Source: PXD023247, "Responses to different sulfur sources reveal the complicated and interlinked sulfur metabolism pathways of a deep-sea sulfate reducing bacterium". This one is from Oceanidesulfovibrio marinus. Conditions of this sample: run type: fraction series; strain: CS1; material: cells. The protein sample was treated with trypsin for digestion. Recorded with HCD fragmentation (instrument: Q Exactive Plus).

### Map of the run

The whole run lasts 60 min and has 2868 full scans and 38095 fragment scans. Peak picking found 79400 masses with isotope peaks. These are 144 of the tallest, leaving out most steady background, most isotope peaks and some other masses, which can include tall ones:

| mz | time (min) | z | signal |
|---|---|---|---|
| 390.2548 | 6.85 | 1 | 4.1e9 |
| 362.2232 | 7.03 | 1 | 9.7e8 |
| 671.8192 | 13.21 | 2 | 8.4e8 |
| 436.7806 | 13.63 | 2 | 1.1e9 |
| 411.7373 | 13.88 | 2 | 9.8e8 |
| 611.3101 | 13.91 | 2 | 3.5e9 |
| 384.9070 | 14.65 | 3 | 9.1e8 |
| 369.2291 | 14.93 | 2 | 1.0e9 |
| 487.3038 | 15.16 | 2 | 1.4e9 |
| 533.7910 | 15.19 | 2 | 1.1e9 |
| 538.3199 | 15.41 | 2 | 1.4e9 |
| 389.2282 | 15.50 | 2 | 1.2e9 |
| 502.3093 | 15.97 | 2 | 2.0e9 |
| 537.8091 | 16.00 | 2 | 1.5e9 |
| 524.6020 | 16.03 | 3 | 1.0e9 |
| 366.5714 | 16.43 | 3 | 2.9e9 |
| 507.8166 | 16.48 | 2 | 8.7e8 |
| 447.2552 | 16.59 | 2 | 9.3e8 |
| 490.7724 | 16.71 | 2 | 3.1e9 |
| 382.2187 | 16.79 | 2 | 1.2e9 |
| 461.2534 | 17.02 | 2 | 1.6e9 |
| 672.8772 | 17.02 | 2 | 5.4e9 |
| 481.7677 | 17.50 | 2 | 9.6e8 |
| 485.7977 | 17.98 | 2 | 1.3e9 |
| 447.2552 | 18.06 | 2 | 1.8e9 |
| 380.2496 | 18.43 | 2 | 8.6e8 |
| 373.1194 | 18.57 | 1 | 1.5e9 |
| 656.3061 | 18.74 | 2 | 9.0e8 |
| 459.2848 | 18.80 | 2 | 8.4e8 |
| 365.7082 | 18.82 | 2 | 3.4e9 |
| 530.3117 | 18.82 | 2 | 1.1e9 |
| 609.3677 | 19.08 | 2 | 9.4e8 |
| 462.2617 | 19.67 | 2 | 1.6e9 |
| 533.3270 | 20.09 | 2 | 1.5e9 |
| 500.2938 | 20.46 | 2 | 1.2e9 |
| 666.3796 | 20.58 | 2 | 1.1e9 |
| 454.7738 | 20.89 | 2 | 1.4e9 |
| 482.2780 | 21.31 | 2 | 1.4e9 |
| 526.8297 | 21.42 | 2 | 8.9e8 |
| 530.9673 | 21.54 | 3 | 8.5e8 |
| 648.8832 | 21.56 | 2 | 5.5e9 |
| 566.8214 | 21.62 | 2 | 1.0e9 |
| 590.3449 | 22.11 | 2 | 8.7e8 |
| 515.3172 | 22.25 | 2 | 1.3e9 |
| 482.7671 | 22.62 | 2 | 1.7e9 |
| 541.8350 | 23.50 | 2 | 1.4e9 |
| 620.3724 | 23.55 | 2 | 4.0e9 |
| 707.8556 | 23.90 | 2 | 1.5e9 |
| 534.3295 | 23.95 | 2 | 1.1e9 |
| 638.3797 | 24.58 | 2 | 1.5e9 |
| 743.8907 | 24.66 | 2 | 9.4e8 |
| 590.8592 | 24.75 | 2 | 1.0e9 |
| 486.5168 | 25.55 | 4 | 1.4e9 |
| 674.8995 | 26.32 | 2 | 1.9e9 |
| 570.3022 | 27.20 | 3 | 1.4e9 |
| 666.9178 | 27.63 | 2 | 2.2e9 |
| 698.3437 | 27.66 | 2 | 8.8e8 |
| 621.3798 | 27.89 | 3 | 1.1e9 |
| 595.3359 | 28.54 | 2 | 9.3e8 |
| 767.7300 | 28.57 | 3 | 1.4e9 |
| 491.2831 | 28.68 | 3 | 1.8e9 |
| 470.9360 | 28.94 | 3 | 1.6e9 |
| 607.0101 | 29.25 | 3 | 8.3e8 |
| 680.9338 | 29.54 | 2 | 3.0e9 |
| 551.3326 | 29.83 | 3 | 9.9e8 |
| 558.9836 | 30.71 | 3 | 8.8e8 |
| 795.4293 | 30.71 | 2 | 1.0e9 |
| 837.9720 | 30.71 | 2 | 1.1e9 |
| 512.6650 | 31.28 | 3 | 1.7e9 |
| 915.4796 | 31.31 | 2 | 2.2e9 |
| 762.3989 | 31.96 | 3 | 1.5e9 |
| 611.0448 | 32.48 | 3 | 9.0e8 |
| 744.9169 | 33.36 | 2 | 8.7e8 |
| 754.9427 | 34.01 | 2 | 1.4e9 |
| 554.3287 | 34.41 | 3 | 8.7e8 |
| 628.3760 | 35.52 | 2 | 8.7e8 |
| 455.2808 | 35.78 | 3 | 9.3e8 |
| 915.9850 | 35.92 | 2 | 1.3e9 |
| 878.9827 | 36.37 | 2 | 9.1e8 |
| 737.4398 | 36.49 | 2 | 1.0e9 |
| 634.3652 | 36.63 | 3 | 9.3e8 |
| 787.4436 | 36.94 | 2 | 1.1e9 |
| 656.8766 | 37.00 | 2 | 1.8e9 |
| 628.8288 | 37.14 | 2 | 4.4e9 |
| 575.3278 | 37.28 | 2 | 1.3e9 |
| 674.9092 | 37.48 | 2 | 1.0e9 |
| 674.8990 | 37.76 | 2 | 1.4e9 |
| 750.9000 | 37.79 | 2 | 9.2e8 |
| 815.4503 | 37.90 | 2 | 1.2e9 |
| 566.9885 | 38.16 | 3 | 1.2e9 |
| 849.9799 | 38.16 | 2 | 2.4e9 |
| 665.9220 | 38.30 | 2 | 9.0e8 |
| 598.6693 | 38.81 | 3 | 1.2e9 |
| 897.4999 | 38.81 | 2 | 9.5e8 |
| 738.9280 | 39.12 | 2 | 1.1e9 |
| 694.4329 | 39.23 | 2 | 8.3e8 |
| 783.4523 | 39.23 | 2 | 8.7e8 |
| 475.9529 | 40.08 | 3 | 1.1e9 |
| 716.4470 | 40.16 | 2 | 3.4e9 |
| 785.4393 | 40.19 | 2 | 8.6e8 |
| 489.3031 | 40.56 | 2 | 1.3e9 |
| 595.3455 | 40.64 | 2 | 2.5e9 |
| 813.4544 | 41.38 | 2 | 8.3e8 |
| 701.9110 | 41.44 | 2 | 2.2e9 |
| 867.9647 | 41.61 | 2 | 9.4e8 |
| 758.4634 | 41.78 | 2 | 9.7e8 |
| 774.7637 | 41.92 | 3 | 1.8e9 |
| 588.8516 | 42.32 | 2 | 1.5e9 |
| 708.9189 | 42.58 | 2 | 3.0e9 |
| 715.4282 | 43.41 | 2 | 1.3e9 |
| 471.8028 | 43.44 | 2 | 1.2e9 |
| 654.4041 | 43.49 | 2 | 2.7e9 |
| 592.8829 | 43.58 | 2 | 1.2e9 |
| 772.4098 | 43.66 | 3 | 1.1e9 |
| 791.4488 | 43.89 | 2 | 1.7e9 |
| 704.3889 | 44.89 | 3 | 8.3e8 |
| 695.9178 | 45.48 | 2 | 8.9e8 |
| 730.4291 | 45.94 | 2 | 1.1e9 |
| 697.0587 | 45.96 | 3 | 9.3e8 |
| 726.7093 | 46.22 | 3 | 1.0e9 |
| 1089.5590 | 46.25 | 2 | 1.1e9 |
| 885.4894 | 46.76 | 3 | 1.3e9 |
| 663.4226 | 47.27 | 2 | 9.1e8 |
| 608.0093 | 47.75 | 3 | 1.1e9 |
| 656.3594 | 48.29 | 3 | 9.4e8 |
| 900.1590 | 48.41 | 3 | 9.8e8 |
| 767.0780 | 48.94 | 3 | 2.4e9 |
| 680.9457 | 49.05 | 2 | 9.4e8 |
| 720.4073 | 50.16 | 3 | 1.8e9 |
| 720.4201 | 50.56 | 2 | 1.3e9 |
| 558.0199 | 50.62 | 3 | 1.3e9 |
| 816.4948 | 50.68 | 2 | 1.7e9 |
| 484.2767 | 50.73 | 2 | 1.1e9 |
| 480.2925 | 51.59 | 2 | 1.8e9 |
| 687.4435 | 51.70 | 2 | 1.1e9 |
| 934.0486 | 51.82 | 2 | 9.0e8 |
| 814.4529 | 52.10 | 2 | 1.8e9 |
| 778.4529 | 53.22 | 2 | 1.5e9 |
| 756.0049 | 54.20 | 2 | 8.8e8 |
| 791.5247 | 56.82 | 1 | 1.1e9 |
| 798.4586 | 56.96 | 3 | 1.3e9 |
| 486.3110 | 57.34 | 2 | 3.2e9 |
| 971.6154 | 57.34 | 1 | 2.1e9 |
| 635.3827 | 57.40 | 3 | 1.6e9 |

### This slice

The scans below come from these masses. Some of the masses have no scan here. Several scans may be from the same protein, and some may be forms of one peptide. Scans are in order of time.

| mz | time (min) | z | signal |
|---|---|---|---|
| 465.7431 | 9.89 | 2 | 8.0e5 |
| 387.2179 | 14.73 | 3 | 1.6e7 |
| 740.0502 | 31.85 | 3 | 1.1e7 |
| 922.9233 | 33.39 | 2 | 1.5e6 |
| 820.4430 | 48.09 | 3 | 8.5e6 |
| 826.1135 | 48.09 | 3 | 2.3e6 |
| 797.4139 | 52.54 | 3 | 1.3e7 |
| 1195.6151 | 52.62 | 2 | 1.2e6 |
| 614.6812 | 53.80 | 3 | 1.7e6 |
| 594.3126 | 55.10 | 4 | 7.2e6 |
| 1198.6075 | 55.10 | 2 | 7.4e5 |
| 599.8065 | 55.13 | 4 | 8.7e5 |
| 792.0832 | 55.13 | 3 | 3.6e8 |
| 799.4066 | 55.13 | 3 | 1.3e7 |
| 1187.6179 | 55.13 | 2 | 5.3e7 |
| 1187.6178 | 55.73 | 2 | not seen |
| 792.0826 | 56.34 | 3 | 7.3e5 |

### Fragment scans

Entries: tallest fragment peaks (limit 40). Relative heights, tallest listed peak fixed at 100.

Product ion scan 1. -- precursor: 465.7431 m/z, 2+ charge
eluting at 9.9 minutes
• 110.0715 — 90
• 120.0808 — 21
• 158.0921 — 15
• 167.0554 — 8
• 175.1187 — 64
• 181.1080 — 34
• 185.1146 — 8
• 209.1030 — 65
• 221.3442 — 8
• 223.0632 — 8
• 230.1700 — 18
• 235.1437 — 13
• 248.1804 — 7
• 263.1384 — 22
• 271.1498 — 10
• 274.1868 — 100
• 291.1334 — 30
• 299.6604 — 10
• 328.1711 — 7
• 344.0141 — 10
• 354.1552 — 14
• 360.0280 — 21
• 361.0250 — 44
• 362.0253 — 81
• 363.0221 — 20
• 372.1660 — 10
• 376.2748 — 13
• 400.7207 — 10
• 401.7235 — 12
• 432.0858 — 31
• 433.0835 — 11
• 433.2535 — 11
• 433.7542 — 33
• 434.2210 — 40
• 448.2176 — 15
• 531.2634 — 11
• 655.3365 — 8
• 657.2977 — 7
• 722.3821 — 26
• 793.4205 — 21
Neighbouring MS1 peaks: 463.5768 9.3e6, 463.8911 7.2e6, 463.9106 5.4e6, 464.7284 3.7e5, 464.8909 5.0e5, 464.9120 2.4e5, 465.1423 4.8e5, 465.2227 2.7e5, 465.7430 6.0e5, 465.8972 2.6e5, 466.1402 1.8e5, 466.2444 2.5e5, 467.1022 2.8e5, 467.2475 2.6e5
Assignments: 175.1187 (y1), 274.1868 (y2), 722.3821 (y6), 793.4205 (y7), 209.1030 (b2), 372.1660 (b3), 657.2977 (b6), 158.0921 (y1-17), 354.1552 (b3-18), 181.1080 (a2), 110.0715 (imm H)
Ranking:
1. HAYIGDVR (near certain)

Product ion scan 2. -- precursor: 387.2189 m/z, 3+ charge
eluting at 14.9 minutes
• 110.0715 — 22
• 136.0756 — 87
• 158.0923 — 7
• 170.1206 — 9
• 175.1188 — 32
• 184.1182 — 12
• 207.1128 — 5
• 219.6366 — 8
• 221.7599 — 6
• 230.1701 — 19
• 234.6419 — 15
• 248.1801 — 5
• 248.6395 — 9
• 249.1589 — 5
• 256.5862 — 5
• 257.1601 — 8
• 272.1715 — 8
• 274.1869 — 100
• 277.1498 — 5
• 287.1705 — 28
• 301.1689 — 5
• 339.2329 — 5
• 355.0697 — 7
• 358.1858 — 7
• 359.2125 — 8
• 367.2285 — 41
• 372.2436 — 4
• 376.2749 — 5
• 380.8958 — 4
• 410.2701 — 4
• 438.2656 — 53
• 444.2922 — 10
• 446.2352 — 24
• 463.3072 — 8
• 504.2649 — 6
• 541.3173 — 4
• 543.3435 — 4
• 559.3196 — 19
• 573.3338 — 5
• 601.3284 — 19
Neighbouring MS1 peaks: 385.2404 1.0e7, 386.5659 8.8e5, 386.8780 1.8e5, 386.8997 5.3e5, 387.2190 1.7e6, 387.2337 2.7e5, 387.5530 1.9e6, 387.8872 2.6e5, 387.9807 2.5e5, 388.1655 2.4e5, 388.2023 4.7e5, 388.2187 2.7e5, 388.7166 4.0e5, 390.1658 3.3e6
Relative to scan 1, this peptide measures about 229.16 Da heavier. The peaks in common include that scan's y1 and y2. Moved by the same mass: scan 1's b2 to 438.2656, b3 to 601.3284.
Assignments: 175.1188 (y1), 274.1869 (y2), 446.2352 (y4), 559.3196 (y5), 367.2285 (b1), 184.1182 (b1^2), 438.2656 (b2), 219.6366 (b2^2), 601.3284 (b3), 301.1689 (b3^2), 158.0923 (y1-17), 257.1601 (y2-17), 339.2329 (a1), 410.2701 (a2), 573.3338 (a3), 110.0715 (imm H), 136.0756 (imm Y), 230.1701 (whole tag)
Ranking:
1. (tmt)-HAYIGDVR (near certain)

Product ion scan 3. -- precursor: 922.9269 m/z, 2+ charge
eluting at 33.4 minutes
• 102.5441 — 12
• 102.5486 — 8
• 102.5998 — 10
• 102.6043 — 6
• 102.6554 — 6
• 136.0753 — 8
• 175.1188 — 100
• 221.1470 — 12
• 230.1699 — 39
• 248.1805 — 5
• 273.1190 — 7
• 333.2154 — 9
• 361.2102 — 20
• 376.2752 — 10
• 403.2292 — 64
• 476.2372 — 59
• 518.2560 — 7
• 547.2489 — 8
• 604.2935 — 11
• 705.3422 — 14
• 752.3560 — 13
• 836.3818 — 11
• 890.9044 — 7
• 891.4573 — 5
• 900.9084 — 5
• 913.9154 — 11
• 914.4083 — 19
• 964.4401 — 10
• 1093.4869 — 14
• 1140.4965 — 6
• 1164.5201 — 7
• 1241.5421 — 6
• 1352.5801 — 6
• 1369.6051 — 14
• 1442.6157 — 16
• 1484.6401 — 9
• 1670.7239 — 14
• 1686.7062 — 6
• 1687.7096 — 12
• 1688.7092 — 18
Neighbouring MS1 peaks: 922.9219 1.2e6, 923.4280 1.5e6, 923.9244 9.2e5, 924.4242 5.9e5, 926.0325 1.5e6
Assignments: 175.1188 (y1), 403.2292 (y3), 518.2560 (y4), 752.3560 (y6), 1140.4965 (y9), 1241.5421 (y10), 1369.6051 (y11), 1484.6401 (y12), 361.2102 (b1), 476.2372 (b2), 604.2935 (b3), 705.3422 (b4), 836.3818 (b5), 964.4401 (b6), 1093.4869 (b7), 1164.5201 (b8), 1442.6157 (b10), 1670.7239 (b12), 273.1190 (y2-17), 1352.5801 (y11-17), 333.2154 (a1), 913.9154 (prec-18^2), 914.4083 (prec-17^2), 136.0753 (imm Y), 230.1699 (whole tag)
Ranking:
1. (tmt)-MDQTMQEAYDLDR (near certain)

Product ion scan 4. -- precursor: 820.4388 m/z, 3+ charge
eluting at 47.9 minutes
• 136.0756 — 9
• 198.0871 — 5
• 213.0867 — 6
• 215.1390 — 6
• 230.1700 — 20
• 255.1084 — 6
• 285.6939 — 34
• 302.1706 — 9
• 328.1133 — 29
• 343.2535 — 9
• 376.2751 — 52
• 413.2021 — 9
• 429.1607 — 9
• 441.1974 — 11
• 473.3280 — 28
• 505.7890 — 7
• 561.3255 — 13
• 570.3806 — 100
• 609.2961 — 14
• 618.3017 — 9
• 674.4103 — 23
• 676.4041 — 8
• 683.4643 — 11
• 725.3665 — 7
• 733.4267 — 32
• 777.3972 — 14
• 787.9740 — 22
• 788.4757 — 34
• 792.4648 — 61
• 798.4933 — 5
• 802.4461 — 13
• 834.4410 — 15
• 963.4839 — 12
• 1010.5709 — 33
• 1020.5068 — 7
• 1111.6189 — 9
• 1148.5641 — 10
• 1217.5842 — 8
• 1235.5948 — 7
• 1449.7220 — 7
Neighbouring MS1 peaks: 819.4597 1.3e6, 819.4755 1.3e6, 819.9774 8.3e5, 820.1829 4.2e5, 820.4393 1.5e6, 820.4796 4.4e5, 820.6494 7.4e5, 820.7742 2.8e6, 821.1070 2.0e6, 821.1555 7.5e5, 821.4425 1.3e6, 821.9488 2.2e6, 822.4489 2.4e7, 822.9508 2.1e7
Assignments: 376.2751 (y1), 473.3280 (y2), 570.3806 (y3), 285.6939 (y3^2), 683.4643 (y4), 798.4933 (y5), 1010.5709 (y7), 505.7890 (y7^2), 1111.6189 (y8), 561.3255 (b3), 674.4103 (b4), 834.4410 (b5), 963.4839 (b6), 1020.5068 (b7), 1148.5641 (b8), 1235.5948 (b9), 1449.7220 (b11), 1217.5842 (b9-18), 213.0867 (internal PD), 215.1390 (internal IT), 302.1706 (internal SIT), 328.1133 (internal PDD), 429.1607 (internal TPDD), 441.1974 (internal PDDL), 230.1700 (whole tag)
Ranking:
1. (tmt)-MSILC(cam)EGQSITPDDLPPK(tmt) (near certain)

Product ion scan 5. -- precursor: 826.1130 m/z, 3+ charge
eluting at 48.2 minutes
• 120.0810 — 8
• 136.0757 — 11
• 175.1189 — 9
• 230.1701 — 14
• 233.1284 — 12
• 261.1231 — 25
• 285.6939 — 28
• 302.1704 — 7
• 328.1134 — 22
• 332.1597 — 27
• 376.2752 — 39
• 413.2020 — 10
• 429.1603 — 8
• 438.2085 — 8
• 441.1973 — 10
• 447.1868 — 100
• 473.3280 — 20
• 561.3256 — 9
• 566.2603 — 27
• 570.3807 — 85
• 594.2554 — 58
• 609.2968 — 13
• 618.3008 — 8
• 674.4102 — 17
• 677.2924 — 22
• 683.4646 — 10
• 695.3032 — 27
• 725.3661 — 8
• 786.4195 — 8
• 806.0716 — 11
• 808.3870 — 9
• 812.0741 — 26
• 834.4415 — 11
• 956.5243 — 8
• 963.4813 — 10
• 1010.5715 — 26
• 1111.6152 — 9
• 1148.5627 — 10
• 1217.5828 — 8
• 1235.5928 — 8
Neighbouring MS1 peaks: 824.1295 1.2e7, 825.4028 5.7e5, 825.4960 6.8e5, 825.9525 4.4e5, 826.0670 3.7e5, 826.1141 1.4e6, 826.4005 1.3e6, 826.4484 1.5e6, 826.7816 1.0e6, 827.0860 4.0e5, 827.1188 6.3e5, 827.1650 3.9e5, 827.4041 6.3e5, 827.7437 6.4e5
Assignments: 376.2752 (y1), 473.3280 (y2), 570.3807 (y3), 285.6939 (y3^2), 683.4646 (y4), 561.3256 (b3), 674.4102 (b4), 834.4415 (b5), 963.4813 (b6), 1148.5627 (b8), 1235.5928 (b9), 1217.5828 (b9-18), 302.1704 (internal SIT), 441.1973 (internal DDLP), 230.1701 (whole tag)
Ranking:
1. (tmt)-MSILC(cam)EGQSITP(ox)DDLPPK(tmt) picked at isotope +1 (likely)

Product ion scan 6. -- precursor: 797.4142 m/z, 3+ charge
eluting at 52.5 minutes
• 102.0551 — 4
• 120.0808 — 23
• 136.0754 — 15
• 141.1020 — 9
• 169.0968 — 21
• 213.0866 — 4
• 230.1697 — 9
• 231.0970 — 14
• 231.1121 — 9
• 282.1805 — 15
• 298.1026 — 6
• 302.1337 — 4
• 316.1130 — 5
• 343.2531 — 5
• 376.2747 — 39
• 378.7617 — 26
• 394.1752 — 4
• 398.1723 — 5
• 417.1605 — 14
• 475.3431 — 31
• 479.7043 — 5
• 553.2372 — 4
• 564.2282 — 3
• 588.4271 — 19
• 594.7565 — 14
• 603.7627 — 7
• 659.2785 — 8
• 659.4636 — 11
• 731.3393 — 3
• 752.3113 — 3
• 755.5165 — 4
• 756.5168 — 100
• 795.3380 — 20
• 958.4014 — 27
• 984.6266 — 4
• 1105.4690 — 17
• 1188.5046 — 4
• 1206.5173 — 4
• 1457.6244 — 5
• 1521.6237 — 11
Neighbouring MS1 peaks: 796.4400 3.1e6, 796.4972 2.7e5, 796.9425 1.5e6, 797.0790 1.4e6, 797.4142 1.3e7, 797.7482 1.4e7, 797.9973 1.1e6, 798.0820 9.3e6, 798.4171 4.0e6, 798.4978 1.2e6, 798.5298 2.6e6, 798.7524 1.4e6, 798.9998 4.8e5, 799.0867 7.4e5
Assignments: 376.2747 (y1), 475.3431 (y2), 588.4271 (y3), 659.4636 (y4), 756.5168 (y5), 378.7617 (y5^2), 984.6266 (y7), 795.3380 (b5), 958.4014 (b6), 1105.4690 (b7), 1206.5173 (b8), 1521.6237 (b11), 731.3393 (b5-64), 1188.5046 (b8-18), 1457.6244 (b11-64), 141.1020 (internal PA-28), 169.0968 (internal PA), 213.0866 (internal TE-18), 231.0970 (internal TE), 282.1805 (internal IPA), 298.1026 (internal EAD-18), 302.1337 (internal TEA), 316.1130 (internal EAD), 417.1605 (internal TEAD), 102.0551 (imm E), 120.0808 (imm F), 136.0754 (imm Y), 230.1697 (whole tag)
Ranking:
1. (tmt)-TDM(ox)SDYFTEADIPALVK(tmt) (near certain)

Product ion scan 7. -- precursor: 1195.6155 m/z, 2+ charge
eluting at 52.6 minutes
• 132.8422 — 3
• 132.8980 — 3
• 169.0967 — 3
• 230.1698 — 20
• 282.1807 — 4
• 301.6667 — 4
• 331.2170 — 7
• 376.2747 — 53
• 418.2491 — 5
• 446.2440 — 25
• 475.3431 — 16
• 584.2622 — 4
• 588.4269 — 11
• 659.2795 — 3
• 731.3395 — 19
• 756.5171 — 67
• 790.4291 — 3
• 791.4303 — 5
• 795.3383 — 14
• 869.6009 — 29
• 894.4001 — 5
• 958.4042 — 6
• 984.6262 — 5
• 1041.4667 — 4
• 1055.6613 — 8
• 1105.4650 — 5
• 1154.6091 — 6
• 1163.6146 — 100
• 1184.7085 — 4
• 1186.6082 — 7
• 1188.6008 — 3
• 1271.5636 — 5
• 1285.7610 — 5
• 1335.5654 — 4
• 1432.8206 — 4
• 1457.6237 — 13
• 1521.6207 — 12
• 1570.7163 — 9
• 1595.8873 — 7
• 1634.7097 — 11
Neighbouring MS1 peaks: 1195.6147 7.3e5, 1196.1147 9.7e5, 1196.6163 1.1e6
The same neutral mass as scan 6, at another charge and at about the same time. Recurring here: scan 6's b6, b7, b11, y1, y2, y3, y5 and y7.
Assignments: 376.2747 (y1), 475.3431 (y2), 588.4269 (y3), 756.5171 (y5), 869.6009 (y6), 984.6262 (y7), 1055.6613 (y8), 1184.7085 (y9), 1285.7610 (y10), 1432.8206 (y11), 1595.8873 (y12), 331.2170 (b1), 446.2440 (b2), 795.3383 (b5), 958.4042 (b6), 1105.4650 (b7), 1335.5654 (b9), 1521.6207 (b11), 1634.7097 (b12), 731.3395 (b5-64), 894.4001 (b6-64), 1041.4667 (b7-64), 1271.5636 (b9-64), 1457.6237 (b11-64), 1570.7163 (b12-64), 418.2491 (a2), 1163.6146 (prec-64^2), 1186.6082 (prec-18^2), 169.0967 (internal PA), 282.1807 (internal IPA), 230.1698 (whole tag)
Ranking:
1. (tmt)-TDM(ox)SDYFTEADIPALVK(tmt) (near certain)

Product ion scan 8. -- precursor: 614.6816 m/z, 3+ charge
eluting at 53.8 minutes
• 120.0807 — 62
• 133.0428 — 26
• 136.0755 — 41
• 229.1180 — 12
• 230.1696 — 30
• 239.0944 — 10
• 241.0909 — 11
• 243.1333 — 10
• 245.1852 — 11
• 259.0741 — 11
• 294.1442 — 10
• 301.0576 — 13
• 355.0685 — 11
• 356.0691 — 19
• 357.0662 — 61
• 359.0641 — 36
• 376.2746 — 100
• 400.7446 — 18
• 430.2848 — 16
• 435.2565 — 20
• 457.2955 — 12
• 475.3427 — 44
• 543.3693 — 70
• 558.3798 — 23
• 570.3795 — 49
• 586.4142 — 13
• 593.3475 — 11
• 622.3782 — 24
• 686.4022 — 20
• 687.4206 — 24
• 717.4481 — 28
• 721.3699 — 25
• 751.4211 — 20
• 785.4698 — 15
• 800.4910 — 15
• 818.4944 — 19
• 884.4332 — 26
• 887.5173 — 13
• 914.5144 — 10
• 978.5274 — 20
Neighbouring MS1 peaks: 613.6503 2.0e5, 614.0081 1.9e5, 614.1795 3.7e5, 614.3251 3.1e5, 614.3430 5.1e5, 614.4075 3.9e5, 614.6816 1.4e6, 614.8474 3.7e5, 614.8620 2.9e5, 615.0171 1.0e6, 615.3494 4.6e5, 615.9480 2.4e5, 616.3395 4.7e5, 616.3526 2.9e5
Assignments: 376.2746 (y1), 475.3427 (y2), 622.3782 (y3), 751.4211 (y4), 457.2955 (b3), 570.3795 (b4), 717.4481 (b5), 818.4944 (b6), 978.5274 (b7), 558.3798 (y3-64), 687.4206 (y4-64), 800.4910 (b6-18), 593.3475 (prec-64^3), 120.0807 (imm F), 133.0428 (imm C(cam)), 230.1696 (whole tag)
Ranking:
1. (tmt)-GIGLFTC(cam)LEM(ox)VK(tmt) (near certain)

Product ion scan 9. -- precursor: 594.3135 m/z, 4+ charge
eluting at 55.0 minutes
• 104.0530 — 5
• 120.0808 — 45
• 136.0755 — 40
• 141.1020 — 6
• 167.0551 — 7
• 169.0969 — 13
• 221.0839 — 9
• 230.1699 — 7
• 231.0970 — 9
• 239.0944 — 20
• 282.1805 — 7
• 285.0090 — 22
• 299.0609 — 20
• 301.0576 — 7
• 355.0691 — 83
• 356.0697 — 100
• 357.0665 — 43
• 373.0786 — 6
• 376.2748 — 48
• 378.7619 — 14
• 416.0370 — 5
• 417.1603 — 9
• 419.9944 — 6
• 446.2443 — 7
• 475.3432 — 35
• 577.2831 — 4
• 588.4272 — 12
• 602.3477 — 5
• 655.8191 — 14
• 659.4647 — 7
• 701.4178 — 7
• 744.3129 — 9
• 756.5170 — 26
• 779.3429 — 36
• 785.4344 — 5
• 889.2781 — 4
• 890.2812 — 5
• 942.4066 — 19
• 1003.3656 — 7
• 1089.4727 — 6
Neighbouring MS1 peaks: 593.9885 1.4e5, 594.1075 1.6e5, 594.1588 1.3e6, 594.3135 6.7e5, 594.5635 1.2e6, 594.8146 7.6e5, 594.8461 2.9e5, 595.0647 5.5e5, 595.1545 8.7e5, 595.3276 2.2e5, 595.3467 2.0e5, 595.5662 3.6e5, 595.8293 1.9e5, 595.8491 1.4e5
Against scan 7, this peptide measures about 15.99 Da lighter. The peaks in common include scan 7's b2, y1, y2, y3 and y5. Shifted by that mass: that scan's b5 to 779.3429, b6 to 942.4066, b7 to 1089.4727.
Assignments: 376.2748 (y1), 475.3432 (y2), 588.4272 (y3), 659.4647 (y4), 756.5170 (y5), 378.7619 (y5^2), 446.2443 (b2), 577.2831 (b3), 779.3429 (b5), 942.4066 (b6), 1089.4727 (b7), 141.1020 (internal PA-28), 169.0969 (internal PA), 231.0970 (internal TE), 282.1805 (internal IPA), 417.1603 (internal TEAD), 104.0530 (imm M), 120.0808 (imm F), 136.0755 (imm Y), 230.1699 (whole tag)
Ranking:
1. (tmt)-TDMSDYFTEADIPALVK(tmt) (near certain)

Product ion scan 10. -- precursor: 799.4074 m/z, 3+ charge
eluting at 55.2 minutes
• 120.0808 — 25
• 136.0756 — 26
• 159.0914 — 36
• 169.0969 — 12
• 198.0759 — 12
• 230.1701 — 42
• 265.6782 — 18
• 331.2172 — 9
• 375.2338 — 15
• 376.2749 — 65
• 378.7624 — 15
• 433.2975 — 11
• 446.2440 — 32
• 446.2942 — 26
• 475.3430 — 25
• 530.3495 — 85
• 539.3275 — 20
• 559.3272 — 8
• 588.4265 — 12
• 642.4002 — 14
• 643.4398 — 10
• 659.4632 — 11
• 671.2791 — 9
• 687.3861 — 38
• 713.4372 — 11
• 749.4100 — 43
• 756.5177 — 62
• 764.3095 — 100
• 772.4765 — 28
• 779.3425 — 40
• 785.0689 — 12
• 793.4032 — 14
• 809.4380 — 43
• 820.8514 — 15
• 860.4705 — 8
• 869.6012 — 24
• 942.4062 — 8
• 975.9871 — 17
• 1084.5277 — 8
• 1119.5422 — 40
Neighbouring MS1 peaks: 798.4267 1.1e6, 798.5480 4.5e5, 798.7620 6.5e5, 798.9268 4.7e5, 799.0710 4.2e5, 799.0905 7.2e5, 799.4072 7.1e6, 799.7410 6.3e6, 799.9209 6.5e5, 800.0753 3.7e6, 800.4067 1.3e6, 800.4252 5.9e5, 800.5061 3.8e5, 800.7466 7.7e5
Against scan 9, the neutral mass is about 21.98 Da heavier. The peaks in common include that scan's b5, b6, y1, y2, y3, y4, y5 and y5^2.
Assignments: 376.2749 (y1), 475.3430 (y2), 588.4265 (y3), 659.4632 (y4), 756.5177 (y5), 378.7624 (y5^2), 869.6012 (y6), 539.3275 (y8^2), 809.4380 (y12^2), 975.9871 (y15^2), 331.2172 (b1), 446.2440 (b2), 779.3425 (b5), 942.4062 (b6), 793.4032 (prec-18^3), 169.0969 (internal PA), 120.0808 (imm F), 136.0756 (imm Y), 230.1701 (whole tag)
Ranking:
1. (tmt)-TDMSDYFTEADIPALVK(tmt) + a sodium ion in place of a proton (+21.982 Da) (site open) (very likely)

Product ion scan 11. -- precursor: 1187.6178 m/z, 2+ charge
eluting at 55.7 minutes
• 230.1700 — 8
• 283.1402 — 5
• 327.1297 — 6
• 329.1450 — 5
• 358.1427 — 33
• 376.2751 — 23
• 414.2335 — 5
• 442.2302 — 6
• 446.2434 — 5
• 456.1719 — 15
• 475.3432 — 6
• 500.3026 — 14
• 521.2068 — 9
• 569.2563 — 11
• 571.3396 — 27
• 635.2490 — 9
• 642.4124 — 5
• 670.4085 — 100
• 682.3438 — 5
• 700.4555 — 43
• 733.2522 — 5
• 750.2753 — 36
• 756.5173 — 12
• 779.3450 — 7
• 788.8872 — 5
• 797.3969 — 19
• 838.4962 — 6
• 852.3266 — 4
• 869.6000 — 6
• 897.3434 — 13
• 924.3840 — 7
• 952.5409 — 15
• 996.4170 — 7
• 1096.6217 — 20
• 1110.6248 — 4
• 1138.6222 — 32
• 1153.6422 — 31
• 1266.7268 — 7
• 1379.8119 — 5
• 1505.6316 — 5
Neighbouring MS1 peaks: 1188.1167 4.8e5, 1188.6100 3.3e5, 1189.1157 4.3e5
The same neutral mass as scan 9, in a different charge state. Recurring here: scan 9's b2, b5, y1, y2 and y5.
Assignments: 376.2751 (y1), 475.3432 (y2), 756.5173 (y5), 869.6000 (y6), 446.2434 (b2), 779.3450 (b5), 1505.6316 (b11), 230.1700 (whole tag)
Ranking:
1. (tmt)-TDMSDYFTEADIPALVK(tmt) (very likely)

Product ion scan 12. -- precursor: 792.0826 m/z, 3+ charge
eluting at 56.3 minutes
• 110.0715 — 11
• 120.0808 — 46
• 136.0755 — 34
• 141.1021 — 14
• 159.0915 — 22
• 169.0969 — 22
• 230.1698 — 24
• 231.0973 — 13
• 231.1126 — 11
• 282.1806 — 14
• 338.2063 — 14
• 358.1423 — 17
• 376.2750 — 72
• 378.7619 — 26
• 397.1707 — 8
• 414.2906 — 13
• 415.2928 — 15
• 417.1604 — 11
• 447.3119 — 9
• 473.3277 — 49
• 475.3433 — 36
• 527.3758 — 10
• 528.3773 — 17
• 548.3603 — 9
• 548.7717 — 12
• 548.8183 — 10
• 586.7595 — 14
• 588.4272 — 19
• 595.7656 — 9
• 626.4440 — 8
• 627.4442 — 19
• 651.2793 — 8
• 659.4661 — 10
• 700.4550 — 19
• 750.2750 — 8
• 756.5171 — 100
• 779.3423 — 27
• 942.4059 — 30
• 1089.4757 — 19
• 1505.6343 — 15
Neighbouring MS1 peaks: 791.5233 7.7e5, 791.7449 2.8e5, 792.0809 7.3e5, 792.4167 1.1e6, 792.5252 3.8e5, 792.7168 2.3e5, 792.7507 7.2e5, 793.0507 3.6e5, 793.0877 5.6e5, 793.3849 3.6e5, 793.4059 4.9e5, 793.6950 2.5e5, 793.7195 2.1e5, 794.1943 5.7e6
The same neutral mass as scan 9, at another charge. The peaks in common include that scan's b6, b7, y1, y2, y3, y4, y5 and y5^2.
Assignments: 376.2750 (y1), 475.3433 (y2), 588.4272 (y3), 659.4661 (y4), 756.5171 (y5), 378.7619 (y5^2), 779.3423 (b5), 942.4059 (b6), 1089.4757 (b7), 1505.6343 (b11), 141.1021 (internal PA-28), 169.0969 (internal PA), 231.0973 (internal TE), 282.1806 (internal IPA), 417.1604 (internal TEAD), 120.0808 (imm F), 136.0755 (imm Y), 230.1698 (whole tag)
Ranking:
1. (tmt)-TDMSDYFTEADIPALVK(tmt) (near certain)

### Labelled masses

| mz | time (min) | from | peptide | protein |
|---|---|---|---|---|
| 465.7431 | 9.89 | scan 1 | HAYIGDVR | Taurine--pyruvate aminotransferase (A0A6P1ZJ40) |
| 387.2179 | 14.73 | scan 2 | (tmt)-HAYIGDVR | Taurine--pyruvate aminotransferase (A0A6P1ZJ40) |
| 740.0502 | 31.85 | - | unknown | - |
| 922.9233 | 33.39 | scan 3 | (tmt)-MDQTMQEAYDLDR | Taurine--pyruvate aminotransferase (A0A6P1ZJ40) |
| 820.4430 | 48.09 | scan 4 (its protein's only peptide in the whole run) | (tmt)-MSILC(cam)EGQSITPDDLPPK(tmt) | AAA family ATPase (A0A6P1ZH46) (rests on one peptide) |
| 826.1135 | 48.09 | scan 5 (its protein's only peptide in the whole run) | (tmt)-MSILC(cam)EGQSITP(ox)DDLPPK(tmt) picked at isotope +1 (uncertain) | AAA family ATPase (A0A6P1ZH46), if the peptide is right (rests on one peptide) |
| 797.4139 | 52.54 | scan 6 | (tmt)-TDM(ox)SDYFTEADIPALVK(tmt) | Alcohol dehydrogenase (A0A6P1ZLB7) |
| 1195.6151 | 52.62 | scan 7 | (tmt)-TDM(ox)SDYFTEADIPALVK(tmt) | Alcohol dehydrogenase (A0A6P1ZLB7) |
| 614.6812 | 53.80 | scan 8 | (tmt)-GIGLFTC(cam)LEM(ox)VK(tmt) | Taurine--pyruvate aminotransferase (A0A6P1ZJ40) |
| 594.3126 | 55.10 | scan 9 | (tmt)-TDMSDYFTEADIPALVK(tmt) | Alcohol dehydrogenase (A0A6P1ZLB7) |
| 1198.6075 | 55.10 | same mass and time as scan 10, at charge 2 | (tmt)-TDMSDYFTEADIPALVK(tmt), carrying a sodium ion in place of a proton (+21.982 Da) at an undetermined site | Alcohol dehydrogenase (A0A6P1ZLB7) |
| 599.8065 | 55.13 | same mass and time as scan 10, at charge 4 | (tmt)-TDMSDYFTEADIPALVK(tmt), carrying a sodium ion in place of a proton (+21.982 Da) at an undetermined site | Alcohol dehydrogenase (A0A6P1ZLB7) |
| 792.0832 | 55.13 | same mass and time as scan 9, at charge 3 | (tmt)-TDMSDYFTEADIPALVK(tmt) | Alcohol dehydrogenase (A0A6P1ZLB7) |
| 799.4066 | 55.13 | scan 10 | (tmt)-TDMSDYFTEADIPALVK(tmt) plus a sodium ion in place of a proton (+21.982 Da), site not determined | Alcohol dehydrogenase (A0A6P1ZLB7) |
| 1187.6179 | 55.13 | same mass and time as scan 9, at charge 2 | (tmt)-TDMSDYFTEADIPALVK(tmt) | Alcohol dehydrogenase (A0A6P1ZLB7) |
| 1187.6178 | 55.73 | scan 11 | (tmt)-TDMSDYFTEADIPALVK(tmt) | Alcohol dehydrogenase (A0A6P1ZLB7) |
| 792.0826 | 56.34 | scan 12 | (tmt)-TDMSDYFTEADIPALVK(tmt) | Alcohol dehydrogenase (A0A6P1ZLB7) |

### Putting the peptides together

- Scans 1, 2, 3 and 8: 3 peptides of Taurine--pyruvate aminotransferase (DQK91_07535, A0A6P1ZJ40). These scans cover residues 1-13 and 351-370 of its 445 residues.